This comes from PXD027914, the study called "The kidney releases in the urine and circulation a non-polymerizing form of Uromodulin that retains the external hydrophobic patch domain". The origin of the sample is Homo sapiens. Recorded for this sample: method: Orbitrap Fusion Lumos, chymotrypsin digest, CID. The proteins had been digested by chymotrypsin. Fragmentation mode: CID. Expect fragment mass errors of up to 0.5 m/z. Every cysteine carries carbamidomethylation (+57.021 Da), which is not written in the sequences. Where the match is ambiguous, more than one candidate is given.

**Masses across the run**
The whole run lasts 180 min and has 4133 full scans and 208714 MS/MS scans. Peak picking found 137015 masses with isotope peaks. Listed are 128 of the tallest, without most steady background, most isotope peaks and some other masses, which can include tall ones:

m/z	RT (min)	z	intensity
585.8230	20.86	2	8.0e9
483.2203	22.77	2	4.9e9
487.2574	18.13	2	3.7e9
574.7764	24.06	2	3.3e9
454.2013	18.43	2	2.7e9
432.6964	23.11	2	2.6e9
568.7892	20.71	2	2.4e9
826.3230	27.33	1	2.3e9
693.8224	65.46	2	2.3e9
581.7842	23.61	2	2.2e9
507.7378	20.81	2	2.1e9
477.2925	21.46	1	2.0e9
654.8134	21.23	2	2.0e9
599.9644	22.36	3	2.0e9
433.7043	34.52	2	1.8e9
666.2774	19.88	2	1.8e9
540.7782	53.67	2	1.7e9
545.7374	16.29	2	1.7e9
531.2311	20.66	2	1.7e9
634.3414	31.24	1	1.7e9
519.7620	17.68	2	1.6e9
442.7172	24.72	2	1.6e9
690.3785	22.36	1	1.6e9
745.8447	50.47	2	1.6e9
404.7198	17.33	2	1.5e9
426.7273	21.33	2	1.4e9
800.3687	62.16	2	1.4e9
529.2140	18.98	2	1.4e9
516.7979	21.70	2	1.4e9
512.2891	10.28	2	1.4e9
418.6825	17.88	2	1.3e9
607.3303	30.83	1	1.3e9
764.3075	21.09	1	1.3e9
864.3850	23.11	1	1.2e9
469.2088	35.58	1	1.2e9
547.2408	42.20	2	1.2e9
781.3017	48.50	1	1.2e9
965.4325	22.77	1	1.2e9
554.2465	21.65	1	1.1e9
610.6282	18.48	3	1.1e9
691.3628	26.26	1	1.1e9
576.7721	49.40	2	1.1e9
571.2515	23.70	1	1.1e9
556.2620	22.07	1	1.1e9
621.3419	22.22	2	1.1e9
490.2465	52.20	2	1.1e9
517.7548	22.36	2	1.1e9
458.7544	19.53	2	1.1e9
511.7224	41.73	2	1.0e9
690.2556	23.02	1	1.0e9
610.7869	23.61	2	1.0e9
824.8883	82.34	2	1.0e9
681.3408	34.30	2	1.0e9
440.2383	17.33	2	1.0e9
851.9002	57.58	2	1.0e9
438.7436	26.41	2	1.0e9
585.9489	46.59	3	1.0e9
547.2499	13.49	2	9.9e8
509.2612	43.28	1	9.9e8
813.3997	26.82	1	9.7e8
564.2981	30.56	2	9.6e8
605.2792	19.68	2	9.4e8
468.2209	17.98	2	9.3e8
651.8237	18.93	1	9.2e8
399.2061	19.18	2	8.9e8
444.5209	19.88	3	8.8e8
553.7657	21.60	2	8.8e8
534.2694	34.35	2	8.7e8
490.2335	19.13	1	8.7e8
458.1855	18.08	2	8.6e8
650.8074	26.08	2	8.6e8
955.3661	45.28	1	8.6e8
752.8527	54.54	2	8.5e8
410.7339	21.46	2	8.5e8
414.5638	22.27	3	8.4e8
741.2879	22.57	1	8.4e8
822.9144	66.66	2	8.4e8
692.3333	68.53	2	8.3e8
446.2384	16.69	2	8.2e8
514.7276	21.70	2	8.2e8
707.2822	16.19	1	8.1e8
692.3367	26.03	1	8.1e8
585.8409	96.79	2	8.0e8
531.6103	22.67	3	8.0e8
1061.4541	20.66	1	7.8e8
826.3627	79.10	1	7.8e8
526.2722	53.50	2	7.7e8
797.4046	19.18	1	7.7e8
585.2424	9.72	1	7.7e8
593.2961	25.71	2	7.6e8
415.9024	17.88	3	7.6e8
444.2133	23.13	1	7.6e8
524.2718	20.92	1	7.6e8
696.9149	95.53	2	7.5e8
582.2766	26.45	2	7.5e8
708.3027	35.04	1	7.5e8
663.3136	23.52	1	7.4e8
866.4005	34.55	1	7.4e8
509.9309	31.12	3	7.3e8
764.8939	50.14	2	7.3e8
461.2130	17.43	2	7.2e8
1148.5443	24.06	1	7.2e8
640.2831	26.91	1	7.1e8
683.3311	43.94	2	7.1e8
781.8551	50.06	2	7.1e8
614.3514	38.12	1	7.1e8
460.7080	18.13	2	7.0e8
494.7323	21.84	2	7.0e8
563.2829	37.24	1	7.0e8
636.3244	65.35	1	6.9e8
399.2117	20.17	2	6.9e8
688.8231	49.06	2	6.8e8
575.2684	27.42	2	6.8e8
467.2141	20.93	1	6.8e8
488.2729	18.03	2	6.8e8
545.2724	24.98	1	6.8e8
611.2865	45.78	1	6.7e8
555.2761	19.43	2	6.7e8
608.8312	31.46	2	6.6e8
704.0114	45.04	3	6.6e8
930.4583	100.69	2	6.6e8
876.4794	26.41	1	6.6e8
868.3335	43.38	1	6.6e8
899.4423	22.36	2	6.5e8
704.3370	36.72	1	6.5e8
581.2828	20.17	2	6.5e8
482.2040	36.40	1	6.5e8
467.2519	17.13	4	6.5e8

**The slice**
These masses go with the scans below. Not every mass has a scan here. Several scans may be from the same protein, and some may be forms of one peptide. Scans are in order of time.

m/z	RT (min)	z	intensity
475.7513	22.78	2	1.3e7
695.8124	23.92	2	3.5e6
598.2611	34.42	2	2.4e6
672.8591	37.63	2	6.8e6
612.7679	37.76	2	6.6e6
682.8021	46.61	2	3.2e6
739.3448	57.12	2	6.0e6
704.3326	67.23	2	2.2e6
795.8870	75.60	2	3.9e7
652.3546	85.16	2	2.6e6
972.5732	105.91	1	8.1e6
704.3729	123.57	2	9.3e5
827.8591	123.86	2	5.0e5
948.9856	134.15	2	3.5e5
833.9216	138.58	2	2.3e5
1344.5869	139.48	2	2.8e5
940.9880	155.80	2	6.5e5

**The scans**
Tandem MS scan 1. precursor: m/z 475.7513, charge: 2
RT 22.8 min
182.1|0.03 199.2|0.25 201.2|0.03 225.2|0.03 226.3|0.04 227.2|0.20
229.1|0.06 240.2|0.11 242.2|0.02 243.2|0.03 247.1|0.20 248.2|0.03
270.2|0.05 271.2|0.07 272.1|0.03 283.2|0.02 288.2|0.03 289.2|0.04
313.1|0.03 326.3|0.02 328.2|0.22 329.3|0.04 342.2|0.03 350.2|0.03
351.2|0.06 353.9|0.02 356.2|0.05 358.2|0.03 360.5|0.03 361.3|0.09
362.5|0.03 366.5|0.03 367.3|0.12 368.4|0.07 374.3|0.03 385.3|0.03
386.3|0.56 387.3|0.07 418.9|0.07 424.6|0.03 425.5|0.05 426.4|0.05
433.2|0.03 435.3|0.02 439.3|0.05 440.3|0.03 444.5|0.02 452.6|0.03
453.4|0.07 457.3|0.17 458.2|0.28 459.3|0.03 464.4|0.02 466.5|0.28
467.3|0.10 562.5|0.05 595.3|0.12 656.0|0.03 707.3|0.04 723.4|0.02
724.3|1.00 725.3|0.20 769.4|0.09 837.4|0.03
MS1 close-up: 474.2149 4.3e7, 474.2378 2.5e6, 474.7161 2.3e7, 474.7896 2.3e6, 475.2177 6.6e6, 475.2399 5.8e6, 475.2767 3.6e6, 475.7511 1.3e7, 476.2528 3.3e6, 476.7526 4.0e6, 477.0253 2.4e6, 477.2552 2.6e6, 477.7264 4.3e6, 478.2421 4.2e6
Proposed peptide: LIEERQY [99%]
Peak labels:
y1 182.1
a2 199.2
b2 227.2
a3 328.2
b3 356.2
a4 457.3
y4 595.3
y5-NH3 707.3
y5 724.3
y5 iso1 725.3
b6 769.4
y6 837.4

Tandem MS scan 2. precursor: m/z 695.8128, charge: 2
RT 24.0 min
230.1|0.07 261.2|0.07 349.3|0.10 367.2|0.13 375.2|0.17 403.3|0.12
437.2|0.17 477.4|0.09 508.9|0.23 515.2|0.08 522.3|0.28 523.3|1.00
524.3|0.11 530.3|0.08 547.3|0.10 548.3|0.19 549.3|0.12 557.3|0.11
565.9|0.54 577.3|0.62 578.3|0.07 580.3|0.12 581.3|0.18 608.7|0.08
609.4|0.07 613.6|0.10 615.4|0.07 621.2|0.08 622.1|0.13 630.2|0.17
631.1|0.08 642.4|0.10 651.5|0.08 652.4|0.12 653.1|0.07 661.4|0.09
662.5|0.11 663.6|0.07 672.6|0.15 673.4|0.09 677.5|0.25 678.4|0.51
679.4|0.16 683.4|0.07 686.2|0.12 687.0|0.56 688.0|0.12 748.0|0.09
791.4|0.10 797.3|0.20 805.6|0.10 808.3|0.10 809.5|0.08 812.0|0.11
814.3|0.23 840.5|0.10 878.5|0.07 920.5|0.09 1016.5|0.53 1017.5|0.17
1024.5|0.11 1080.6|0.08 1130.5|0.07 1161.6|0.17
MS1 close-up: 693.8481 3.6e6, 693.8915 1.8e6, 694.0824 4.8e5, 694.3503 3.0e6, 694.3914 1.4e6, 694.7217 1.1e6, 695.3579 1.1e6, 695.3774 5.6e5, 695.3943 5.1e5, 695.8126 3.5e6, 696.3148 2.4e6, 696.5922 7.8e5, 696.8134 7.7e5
Proposed peptide: MENPNNNPIHPN [99%]
Peak labels:
y2 230.1
b2 261.2
y3-H2O 349.3
y3 367.2
b3 375.2
y7 2+ 403.3
y9 2+ 508.9
y10 2+ 565.9
y5 577.3
y5 iso1 578.3
b10 2+ 581.3
b6-NH3 683.4
prec-H2O 2+ 687.0
b7-NH3 797.3
y7 805.6
b7 814.3
y9 1016.5
y9 iso1 1017.5
b9 1024.5
y10 1130.5
b10 1161.6

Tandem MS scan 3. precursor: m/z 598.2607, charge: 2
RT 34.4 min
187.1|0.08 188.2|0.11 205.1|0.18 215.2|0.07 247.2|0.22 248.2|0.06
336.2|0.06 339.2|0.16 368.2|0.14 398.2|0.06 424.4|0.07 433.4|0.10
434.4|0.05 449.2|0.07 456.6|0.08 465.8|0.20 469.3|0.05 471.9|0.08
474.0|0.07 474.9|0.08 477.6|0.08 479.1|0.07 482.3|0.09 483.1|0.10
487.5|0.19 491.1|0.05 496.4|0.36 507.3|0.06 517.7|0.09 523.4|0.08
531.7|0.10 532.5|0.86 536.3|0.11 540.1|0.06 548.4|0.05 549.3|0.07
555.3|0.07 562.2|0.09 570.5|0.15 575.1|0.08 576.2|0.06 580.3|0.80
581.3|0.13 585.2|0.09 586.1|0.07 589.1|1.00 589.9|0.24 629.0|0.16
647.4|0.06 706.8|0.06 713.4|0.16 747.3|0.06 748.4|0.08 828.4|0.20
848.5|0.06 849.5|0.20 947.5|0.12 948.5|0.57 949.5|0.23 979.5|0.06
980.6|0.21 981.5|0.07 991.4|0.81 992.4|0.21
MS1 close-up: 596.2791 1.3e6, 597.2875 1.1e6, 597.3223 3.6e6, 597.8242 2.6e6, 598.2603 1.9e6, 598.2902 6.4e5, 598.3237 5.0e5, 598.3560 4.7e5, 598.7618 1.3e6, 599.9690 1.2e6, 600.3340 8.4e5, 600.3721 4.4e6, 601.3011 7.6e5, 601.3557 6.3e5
Proposed peptide: DGRQQQDYW [99%]
Peak labels:
y1-H2O 187.1
y1 205.1
y2 368.2
y3 483.1
b8 2+ 496.4
b5 585.2
prec-H2O 2+ 589.1
b6 713.4
b7 828.4
b8 991.4
b8 iso1 992.4

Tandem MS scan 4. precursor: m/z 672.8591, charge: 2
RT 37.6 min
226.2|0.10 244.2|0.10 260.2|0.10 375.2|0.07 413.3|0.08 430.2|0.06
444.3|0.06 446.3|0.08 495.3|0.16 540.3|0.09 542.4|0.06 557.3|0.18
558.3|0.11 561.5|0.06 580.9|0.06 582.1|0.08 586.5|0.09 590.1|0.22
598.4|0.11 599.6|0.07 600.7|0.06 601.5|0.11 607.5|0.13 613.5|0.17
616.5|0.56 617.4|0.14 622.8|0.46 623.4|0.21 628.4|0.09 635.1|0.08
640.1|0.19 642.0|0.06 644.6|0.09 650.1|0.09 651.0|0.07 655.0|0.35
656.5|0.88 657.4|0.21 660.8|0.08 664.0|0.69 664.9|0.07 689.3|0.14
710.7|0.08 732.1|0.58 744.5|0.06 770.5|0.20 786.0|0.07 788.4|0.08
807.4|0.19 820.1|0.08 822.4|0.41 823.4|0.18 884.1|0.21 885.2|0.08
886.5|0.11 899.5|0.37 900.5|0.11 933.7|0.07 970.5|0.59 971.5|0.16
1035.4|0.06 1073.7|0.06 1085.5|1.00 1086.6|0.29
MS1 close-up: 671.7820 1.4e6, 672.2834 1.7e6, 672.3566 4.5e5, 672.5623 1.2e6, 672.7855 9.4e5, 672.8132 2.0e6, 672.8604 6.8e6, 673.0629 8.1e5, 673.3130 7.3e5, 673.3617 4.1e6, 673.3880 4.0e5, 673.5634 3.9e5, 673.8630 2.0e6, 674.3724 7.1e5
Proposed peptide: RN(deam)ATLVNEADKL [98%]
Peak labels:
a2 244.2
y2 260.2
y3 375.2
b4 444.3
y4 446.3
b5-NH3 540.3
b5 557.3
b11 2+ 607.5
a6 628.4
b6 656.5
b6 iso1 657.4
prec-H2O 2+ 664.0
y6 689.3
b7 770.5
y7 788.4
b8 899.5
b8 iso1 900.5
b9 970.5
b9 iso1 971.5
y10 1073.7
b10 1085.5
b10 iso1 1086.6

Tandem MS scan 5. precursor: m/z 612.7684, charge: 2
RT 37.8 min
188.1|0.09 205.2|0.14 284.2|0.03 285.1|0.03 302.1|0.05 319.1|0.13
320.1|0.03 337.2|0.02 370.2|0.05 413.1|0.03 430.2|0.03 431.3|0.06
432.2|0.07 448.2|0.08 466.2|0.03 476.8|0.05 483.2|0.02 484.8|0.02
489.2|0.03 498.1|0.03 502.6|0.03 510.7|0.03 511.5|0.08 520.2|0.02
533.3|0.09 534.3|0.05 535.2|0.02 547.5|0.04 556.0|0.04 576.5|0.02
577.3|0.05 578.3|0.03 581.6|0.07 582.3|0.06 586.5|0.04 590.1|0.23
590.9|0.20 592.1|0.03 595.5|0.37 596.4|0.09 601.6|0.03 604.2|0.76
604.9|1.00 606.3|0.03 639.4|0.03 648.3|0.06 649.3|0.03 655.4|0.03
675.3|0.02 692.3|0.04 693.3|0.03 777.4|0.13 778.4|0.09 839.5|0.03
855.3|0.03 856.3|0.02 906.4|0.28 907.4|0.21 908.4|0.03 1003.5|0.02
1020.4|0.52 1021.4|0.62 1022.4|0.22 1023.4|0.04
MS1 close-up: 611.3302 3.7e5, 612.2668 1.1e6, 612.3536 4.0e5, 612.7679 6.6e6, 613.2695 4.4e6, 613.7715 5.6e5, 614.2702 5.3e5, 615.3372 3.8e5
Proposed peptide: RVNYDEENW [99%]
Peak labels:
y1-NH3 188.1
y1 205.2
y2-NH3 302.1
y2 319.1
b3 370.2
y3-H2O 430.2
y3-NH3 431.3
y3 448.2
b4 533.3
y4 577.3
prec-H2O 2+ 604.2
b5 648.3
b5 iso1 649.3
y5-NH3 675.3
y5 692.3
b6 777.4
b6 iso1 778.4
y6 855.3
b7 906.4
b8-NH3 1003.5
b8 1020.4

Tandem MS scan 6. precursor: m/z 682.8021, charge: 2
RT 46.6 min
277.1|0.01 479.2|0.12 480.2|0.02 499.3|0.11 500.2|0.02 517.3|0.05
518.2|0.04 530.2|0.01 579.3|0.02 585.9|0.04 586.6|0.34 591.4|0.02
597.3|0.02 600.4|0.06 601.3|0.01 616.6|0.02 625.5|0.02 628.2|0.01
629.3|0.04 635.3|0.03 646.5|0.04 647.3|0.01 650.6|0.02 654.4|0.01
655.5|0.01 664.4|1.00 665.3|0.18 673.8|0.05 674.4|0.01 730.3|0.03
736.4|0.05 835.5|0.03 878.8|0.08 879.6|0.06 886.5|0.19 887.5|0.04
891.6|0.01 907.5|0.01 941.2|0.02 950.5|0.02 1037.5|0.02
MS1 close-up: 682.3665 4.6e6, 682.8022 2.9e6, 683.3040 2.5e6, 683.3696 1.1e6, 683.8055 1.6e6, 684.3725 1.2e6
Proposed peptide: DPDSN(deam)VTRPSEF [99%]
Peak labels:
y4 479.2
y4 iso1 480.2
b11 2+ 600.4
b6 629.3
y5 635.3
prec-H2O 2+ 673.8
b7 730.3
y6 736.4
y7 835.5
b8 886.5
b8 iso1 887.5
y8 950.5

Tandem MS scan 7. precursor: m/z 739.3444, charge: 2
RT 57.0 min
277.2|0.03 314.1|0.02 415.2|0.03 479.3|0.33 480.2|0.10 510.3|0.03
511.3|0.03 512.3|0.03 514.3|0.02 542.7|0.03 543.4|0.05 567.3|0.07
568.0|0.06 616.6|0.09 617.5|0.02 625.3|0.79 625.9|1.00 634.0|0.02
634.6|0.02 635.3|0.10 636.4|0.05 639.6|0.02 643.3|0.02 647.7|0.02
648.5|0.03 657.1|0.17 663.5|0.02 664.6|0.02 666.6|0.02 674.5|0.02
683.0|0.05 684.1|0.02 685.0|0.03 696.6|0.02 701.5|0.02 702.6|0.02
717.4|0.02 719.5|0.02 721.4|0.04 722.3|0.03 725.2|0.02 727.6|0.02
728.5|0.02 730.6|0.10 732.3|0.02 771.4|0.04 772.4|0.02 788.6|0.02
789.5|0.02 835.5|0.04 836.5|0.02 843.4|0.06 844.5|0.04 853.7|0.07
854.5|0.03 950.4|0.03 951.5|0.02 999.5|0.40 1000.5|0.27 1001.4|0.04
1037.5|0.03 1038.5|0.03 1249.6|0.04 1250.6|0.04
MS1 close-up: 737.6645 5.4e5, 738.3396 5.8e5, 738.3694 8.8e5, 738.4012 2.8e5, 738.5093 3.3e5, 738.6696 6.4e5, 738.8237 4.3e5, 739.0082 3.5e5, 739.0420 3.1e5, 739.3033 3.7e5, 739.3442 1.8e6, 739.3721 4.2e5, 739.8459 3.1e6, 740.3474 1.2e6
Against scan 6, the neutral mass is about 113.08 Da heavier. Recurring here: that scan's y4, y5, y7 and y8. Moved by the same mass, divided by the ion's charge: that scan's b7 to 843.4 (b8 here), b8 to 999.5 (b9 here), b11 2+ to 657.1 (b12 2+ here).
Proposed peptide: LDPDSN(deam)VTRPSEF [98%]
Peak labels:
y2-H2O 277.2
y4 479.3
y4 iso1 480.2
y11-H2O 2+ 616.6
y11 2+ 625.3
y5 635.3
y5 iso1 636.4
b6 643.3
b12 2+ 657.1
prec-H2O 2+ 730.6
y7 835.5
y7 iso1 836.5
b8 843.4
y8 950.4
y8 iso1 951.5
b9 999.5
b9 iso1 1000.5
y9 1037.5
y11 1249.6

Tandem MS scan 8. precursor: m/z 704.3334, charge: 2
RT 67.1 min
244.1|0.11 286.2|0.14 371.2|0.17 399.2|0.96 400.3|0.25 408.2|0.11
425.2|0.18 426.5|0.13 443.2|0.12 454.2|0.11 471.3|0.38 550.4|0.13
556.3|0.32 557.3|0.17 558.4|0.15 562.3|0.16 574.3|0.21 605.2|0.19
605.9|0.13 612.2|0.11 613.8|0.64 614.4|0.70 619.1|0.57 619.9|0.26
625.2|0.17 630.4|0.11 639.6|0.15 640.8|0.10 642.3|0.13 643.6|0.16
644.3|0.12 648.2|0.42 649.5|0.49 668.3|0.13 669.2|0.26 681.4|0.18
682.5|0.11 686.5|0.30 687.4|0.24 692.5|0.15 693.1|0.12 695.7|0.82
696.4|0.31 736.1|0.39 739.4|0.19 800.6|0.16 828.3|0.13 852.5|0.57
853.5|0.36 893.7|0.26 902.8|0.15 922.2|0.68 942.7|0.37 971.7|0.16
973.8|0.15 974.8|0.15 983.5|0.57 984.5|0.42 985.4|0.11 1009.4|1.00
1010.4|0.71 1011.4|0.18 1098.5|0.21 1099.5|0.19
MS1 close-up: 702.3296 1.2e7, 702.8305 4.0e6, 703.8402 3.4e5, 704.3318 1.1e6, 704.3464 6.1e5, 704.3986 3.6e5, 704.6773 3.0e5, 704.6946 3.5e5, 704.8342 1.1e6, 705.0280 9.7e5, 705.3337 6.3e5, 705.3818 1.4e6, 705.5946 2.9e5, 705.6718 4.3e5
Proposed peptide: REIPENLMDQY [99%]
Peak labels:
b2 286.2
a3 371.2
b3 399.2
b3 iso1 400.3
y3 425.2
y4 556.3
b10 2+ 613.8
b5 625.2
y5 669.2
prec-H2O 2+ 695.7
b6 739.4
b7 852.5
b7 iso1 853.5
b8 983.5
b8 iso1 984.5
y8 1009.4
y8 iso1 1010.4
b9 1098.5

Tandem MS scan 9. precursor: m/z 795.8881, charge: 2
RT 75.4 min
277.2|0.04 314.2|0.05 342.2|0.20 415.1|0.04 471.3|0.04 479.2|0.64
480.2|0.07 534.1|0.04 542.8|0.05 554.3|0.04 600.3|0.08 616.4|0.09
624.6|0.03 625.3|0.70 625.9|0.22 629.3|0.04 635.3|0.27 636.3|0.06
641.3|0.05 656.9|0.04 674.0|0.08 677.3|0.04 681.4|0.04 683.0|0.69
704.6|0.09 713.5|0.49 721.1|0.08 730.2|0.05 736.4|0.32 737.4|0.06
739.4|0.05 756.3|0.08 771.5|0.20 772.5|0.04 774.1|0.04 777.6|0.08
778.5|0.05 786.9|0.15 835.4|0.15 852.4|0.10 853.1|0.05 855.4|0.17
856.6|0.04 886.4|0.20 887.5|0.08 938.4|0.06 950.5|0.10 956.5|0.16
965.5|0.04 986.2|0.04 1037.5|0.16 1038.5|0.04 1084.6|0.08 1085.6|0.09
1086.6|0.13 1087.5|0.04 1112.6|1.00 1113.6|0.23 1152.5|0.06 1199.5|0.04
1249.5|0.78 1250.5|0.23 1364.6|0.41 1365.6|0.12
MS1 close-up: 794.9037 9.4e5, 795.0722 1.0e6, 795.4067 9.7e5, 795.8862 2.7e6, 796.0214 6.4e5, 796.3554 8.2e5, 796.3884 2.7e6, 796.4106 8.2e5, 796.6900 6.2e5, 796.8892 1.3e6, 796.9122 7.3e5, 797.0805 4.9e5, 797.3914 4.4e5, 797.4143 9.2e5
Against scan 7, this peptide measures about 113.09 Da heavier. Recurring here: that scan's y4, y5, y7, y8, y9, y11 and y11 2+. Moved by the same mass, divided by the ion's charge: that scan's b6 to 756.3 (b7 here), b8 to 956.5 (b9 here), b9 to 1112.6 (b10 here), b12 2+ to 713.5 (b13 2+ here).
Proposed peptide: LLDPDSN(deam)VTRPSEF [99%]
Peak labels:
y2-H2O 277.2
a3 314.2
b3 342.2
y4 479.2
y4 iso1 480.2
b5 554.3
y11-H2O 2+ 616.4
y11 2+ 625.3
y5 635.3
y5 iso1 636.3
b6 641.3
y12-H2O 2+ 674.0
y12 2+ 683.0
b13 2+ 713.5
y6 736.4
y6 iso1 737.4
b7 756.3
prec-H2O 2+ 786.9
y7 835.4
b8 855.4
b8 iso1 856.6
b9-H2O 938.4
y8 950.5
b9 956.5
y9 1037.5
y9 iso1 1038.5
a10 1084.6
b10 1112.6
b10 iso1 1113.6
y10 1152.5
y11 1249.5
y11 iso1 1250.5
y12 1364.6
y12 iso1 1365.6

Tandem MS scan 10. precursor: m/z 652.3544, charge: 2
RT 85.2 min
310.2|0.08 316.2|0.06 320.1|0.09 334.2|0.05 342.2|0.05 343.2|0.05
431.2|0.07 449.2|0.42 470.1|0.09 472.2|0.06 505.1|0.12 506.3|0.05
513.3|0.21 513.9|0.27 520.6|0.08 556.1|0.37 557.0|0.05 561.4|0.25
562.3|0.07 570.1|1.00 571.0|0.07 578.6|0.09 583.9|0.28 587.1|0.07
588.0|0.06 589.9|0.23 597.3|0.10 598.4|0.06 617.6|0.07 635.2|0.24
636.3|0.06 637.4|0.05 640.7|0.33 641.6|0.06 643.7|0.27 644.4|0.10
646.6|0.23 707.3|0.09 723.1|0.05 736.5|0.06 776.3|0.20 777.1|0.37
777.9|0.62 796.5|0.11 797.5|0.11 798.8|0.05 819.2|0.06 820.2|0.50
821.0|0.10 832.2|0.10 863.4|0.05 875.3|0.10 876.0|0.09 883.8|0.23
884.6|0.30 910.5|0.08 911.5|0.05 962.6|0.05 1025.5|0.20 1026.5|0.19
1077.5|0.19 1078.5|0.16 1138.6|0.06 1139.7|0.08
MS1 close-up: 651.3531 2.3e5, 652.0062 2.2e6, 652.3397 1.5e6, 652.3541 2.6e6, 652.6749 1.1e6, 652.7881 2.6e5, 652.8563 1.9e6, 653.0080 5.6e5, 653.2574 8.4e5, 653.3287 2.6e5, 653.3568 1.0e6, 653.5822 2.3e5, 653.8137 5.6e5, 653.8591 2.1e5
Proposed peptide: LIDVRAQNDLF [99%]
Peak labels:
b3 342.2
b9 2+ 513.3
b10 2+ 570.1
b5 597.3
y6 707.3
b7 796.5
y7 863.4
b8 910.5
b8 iso1 911.5
y8 962.6
b9 1025.5
y9 1077.5
y9 iso1 1078.5
b10 1138.6

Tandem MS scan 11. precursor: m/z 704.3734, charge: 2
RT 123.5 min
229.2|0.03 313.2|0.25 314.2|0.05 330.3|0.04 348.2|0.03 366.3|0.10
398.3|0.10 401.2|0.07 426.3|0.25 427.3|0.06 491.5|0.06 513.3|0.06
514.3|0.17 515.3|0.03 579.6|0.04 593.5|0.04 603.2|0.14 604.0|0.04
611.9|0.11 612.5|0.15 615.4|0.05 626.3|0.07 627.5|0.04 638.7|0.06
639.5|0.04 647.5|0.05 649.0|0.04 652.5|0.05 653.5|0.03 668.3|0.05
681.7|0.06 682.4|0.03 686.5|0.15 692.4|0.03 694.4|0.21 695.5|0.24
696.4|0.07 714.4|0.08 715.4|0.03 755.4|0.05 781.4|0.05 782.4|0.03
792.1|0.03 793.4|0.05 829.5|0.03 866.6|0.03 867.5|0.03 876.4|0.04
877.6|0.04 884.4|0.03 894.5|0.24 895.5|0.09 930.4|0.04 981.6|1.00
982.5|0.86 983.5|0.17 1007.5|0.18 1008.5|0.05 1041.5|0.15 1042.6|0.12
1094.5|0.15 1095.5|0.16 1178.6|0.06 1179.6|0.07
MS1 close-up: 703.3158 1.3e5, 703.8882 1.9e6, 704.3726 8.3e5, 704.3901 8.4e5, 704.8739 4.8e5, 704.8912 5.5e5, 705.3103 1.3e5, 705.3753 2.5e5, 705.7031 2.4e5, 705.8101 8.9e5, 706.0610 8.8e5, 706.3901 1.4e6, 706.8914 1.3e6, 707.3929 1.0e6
Proposed peptide: GFPVITVDTSTGTL [90%]
Peak labels:
b4 401.2
b5 514.3
b5 iso1 515.3
b6 615.4
y7 694.4
prec-H2O 2+ 695.5
b7 714.4
b7 iso1 715.4
y8 793.4
b8 829.5
y9-H2O 876.4
y9 894.5
y9 iso1 895.5
b9 930.4
y10 1007.5
y10 iso1 1008.5

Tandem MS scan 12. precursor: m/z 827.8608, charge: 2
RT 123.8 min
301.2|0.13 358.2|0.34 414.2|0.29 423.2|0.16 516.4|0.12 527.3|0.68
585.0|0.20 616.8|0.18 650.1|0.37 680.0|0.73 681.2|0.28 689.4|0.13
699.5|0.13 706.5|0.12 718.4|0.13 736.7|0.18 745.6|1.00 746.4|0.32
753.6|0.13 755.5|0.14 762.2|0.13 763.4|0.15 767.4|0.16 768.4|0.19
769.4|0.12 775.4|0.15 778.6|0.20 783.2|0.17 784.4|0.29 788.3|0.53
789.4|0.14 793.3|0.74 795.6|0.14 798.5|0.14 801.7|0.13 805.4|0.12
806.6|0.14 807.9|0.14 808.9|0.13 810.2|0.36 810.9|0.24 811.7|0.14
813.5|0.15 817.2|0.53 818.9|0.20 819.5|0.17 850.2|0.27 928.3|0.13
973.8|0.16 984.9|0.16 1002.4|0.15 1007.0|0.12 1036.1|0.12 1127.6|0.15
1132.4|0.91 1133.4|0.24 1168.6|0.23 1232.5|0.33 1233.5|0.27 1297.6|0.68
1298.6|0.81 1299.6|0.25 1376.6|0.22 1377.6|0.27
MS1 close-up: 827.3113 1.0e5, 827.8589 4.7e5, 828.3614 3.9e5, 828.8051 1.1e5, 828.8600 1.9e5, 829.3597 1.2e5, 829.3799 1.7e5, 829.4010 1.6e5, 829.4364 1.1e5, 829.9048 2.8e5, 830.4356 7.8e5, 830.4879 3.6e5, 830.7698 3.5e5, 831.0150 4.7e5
Proposed peptide: SNGVPECEEMVSGLF [55%] or none of these [45%]
Peak labels:
b4 358.2
y4 423.2
prec-H2O 2+ 818.9
b9 1002.4
b11 1232.5
b11 iso1 1233.5
y11 1297.6
b13 1376.6

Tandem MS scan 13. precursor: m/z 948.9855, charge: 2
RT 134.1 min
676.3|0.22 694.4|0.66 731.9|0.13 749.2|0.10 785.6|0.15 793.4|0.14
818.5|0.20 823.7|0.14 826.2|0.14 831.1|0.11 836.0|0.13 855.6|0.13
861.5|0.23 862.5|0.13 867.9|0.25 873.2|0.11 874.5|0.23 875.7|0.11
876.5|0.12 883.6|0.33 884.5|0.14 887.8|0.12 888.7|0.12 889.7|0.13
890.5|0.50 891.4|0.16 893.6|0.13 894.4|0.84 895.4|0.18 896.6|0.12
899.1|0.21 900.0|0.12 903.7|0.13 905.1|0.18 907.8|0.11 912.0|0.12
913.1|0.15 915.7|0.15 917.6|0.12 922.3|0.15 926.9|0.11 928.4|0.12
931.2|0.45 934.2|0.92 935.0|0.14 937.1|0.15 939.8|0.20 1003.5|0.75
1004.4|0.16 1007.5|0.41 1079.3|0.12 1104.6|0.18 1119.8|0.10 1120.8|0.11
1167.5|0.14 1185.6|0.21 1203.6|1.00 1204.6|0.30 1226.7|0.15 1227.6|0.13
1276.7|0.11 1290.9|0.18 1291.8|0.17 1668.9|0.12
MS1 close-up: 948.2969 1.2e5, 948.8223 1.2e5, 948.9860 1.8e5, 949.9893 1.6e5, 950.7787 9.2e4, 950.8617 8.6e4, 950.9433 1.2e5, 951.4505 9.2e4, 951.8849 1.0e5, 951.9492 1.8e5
Against scan 11, this peptide measures about 489.22 Da heavier. The peaks in common include scan 11's y8, y9 and y10. Shifted by that mass: scan 11's b4 to 890.5 (b8 here), b5 to 1003.5 (b9 here), b6 to 1104.6 (b10 here).
Proposed peptide: TLQM(ox)GFPVITVDTSTGTL [90%]
Peak labels:
b6-H2O or y7-H2O 676.3
y7 or b6 694.4
y8 793.4
y9-H2O 876.5
b8 890.5
b8 iso1 891.4
y9 894.4
y9 iso1 895.4
b9 1003.5
b9 iso1 1004.4
y10 1007.5
b10 1104.6
b11-H2O or y12-H2O 1185.6
y12 1203.6
y12 iso1 1204.6

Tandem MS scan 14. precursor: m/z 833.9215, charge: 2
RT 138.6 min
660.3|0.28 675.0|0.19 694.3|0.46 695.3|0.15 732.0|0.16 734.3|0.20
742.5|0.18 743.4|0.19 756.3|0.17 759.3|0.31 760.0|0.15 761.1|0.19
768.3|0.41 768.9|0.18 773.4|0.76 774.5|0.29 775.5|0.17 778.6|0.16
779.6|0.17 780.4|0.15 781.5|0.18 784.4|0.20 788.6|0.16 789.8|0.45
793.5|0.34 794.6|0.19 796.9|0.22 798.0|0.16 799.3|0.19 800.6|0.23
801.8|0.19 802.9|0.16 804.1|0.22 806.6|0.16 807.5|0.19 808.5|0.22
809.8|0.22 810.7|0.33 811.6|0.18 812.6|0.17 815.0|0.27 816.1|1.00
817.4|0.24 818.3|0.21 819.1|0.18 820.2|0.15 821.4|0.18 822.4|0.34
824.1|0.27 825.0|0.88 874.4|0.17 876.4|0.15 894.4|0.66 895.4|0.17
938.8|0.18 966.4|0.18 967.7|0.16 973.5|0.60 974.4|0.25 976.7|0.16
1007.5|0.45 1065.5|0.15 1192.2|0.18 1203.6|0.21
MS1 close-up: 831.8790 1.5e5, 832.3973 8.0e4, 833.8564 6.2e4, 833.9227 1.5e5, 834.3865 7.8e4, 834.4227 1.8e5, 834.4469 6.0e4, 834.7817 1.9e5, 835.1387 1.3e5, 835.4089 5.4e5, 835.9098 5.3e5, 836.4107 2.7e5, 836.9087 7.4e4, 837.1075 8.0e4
Against scan 11, the neutral mass is about 259.10 Da heavier. Shared peaks include scan 11's y7, y8, y9 and y10. Moved by the same mass: that scan's b4 to 660.3 (b6 here), b5 to 773.4 (b7 here), b6 to 874.4 (b8 here), b7 to 973.5 (b9 here).
Proposed peptide: QMGFPVITVDTSTGTL [90%]
Peak labels:
b6 660.3
y7 694.3
y7 iso1 695.3
b7-NH3 756.3
b7 773.4
b7 iso1 774.5
y8 793.5
y8 iso1 794.6
prec-H2O 2+ 825.0
b8 874.4
y9-H2O 876.4
y9 894.4
y9 iso1 895.4
b9 973.5
b9 iso1 974.4
y10 1007.5
y12 1203.6

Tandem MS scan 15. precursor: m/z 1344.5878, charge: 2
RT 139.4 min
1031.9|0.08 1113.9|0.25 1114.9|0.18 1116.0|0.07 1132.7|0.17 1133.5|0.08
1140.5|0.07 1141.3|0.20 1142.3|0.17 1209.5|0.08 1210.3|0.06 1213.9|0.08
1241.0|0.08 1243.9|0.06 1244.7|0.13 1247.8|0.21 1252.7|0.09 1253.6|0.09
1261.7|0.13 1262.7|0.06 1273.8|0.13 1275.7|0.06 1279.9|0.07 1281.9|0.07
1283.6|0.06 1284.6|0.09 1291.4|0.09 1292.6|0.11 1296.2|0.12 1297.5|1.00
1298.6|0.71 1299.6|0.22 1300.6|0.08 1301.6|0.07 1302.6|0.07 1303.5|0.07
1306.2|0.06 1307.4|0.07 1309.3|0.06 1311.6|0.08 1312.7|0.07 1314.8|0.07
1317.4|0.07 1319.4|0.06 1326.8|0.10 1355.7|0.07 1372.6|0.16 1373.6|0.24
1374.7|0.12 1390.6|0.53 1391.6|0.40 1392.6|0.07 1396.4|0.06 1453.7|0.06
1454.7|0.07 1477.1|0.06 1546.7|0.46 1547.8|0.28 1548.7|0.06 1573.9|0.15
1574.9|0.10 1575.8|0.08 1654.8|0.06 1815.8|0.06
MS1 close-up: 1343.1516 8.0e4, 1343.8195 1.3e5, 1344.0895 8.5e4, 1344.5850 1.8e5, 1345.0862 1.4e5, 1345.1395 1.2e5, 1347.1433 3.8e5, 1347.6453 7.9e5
Proposed peptide: SEVNAISTACSNGVPECEEMVSGLF selected as M+1 [60%] or none of these [40%]
Peak labels:
b13 1291.4
y11 1297.5
y11 iso1 1298.6
b14-H2O 1372.6
b14-NH3 1373.6
b14-NH3 iso1 1374.7
b14 1390.6
b14 iso1 1391.6
y13 1453.7
y13 iso1 1454.7
y15 1654.8

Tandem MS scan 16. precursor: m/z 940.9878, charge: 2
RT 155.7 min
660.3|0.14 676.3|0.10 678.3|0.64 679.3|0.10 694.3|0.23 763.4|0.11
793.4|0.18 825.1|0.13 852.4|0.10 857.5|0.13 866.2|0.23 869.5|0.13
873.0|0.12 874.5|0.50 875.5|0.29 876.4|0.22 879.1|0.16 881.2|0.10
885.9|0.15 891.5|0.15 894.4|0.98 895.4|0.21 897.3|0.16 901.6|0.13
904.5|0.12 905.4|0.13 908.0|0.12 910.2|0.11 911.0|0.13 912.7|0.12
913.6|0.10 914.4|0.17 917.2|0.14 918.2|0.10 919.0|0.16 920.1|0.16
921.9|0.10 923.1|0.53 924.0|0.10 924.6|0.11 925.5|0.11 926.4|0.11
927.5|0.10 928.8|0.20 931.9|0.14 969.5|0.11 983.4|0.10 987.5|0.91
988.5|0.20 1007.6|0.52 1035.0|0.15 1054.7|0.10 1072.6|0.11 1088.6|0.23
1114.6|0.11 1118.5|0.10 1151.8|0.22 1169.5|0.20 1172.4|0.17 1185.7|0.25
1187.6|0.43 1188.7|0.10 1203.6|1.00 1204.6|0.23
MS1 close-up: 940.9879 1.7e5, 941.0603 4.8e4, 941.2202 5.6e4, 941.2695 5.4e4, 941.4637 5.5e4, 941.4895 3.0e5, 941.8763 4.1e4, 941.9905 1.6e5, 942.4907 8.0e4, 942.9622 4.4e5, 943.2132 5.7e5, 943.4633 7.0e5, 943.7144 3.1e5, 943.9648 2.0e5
Relative to scan 13, this peptide measures about 16.00 Da lighter. Shared peaks include scan 13's y8, y9, y10 and y12. Moved by the same mass: that scan's b8 to 874.5, b9 to 987.5, b10 to 1088.6.
Proposed peptide: TLQMGFPVITVDTSTGTL [90%]
Peak labels:
b6-H2O 660.3
y7-H2O 676.3
b6 678.3
b6 iso1 679.3
y7 694.3
y8 793.4
b8-NH3 857.5
b8 874.5
b8 iso1 875.5
y9 894.4
y9 iso1 895.4
prec-H2O 2+ 931.9
b9-H2O 969.5
b9 987.5
b9 iso1 988.5
y10 1007.6
b10 1088.6
y12-H2O 1185.7
b11 1187.6
b11 iso1 1188.7
y12 1203.6
y12 iso1 1204.6

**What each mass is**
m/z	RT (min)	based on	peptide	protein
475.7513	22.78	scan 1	LIEERQY	ANPEP
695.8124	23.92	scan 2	MENPNNNPIHPN	ANPEP
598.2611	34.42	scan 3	DGRQQQDYW	ANPEP
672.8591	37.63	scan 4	RN(deam)ATLVNEADKL	ANPEP
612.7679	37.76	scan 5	RVNYDEENW	ANPEP
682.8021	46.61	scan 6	DPDSN(deam)VTRPSEF	ANPEP
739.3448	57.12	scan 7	LDPDSN(deam)VTRPSEF	ANPEP
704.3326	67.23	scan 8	REIPENLMDQY	ANPEP
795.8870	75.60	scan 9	LLDPDSN(deam)VTRPSEF	ANPEP
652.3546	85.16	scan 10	LIDVRAQNDLF	ANPEP
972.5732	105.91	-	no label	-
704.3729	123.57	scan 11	GFPVITVDTSTGTL	ANPEP
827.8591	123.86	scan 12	SNGVPECEEMVSGLF (uncertain)	ANPEP, if the peptide is right
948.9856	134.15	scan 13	TLQM(ox)GFPVITVDTSTGTL	ANPEP
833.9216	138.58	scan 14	QMGFPVITVDTSTGTL	ANPEP
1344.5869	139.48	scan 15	SEVNAISTACSNGVPECEEMVSGLF selected as M+1 (uncertain)	ANPEP, if the peptide is right
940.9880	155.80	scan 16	TLQMGFPVITVDTSTGTL	ANPEP

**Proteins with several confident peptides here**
- Scans 1, 2, 3, 4, 5, 6, 7, 8, 9, 10, 11, 13, 14 and 16: 13 peptides of Aminopeptidase N (ANPEP, P15144). These scans cover residues 544-561, 567-580, 593-612, 631-639, 686-692, 741-751, 780-791 and 817-828 of its 967 residues. Scans 12 and 15 may belong here too.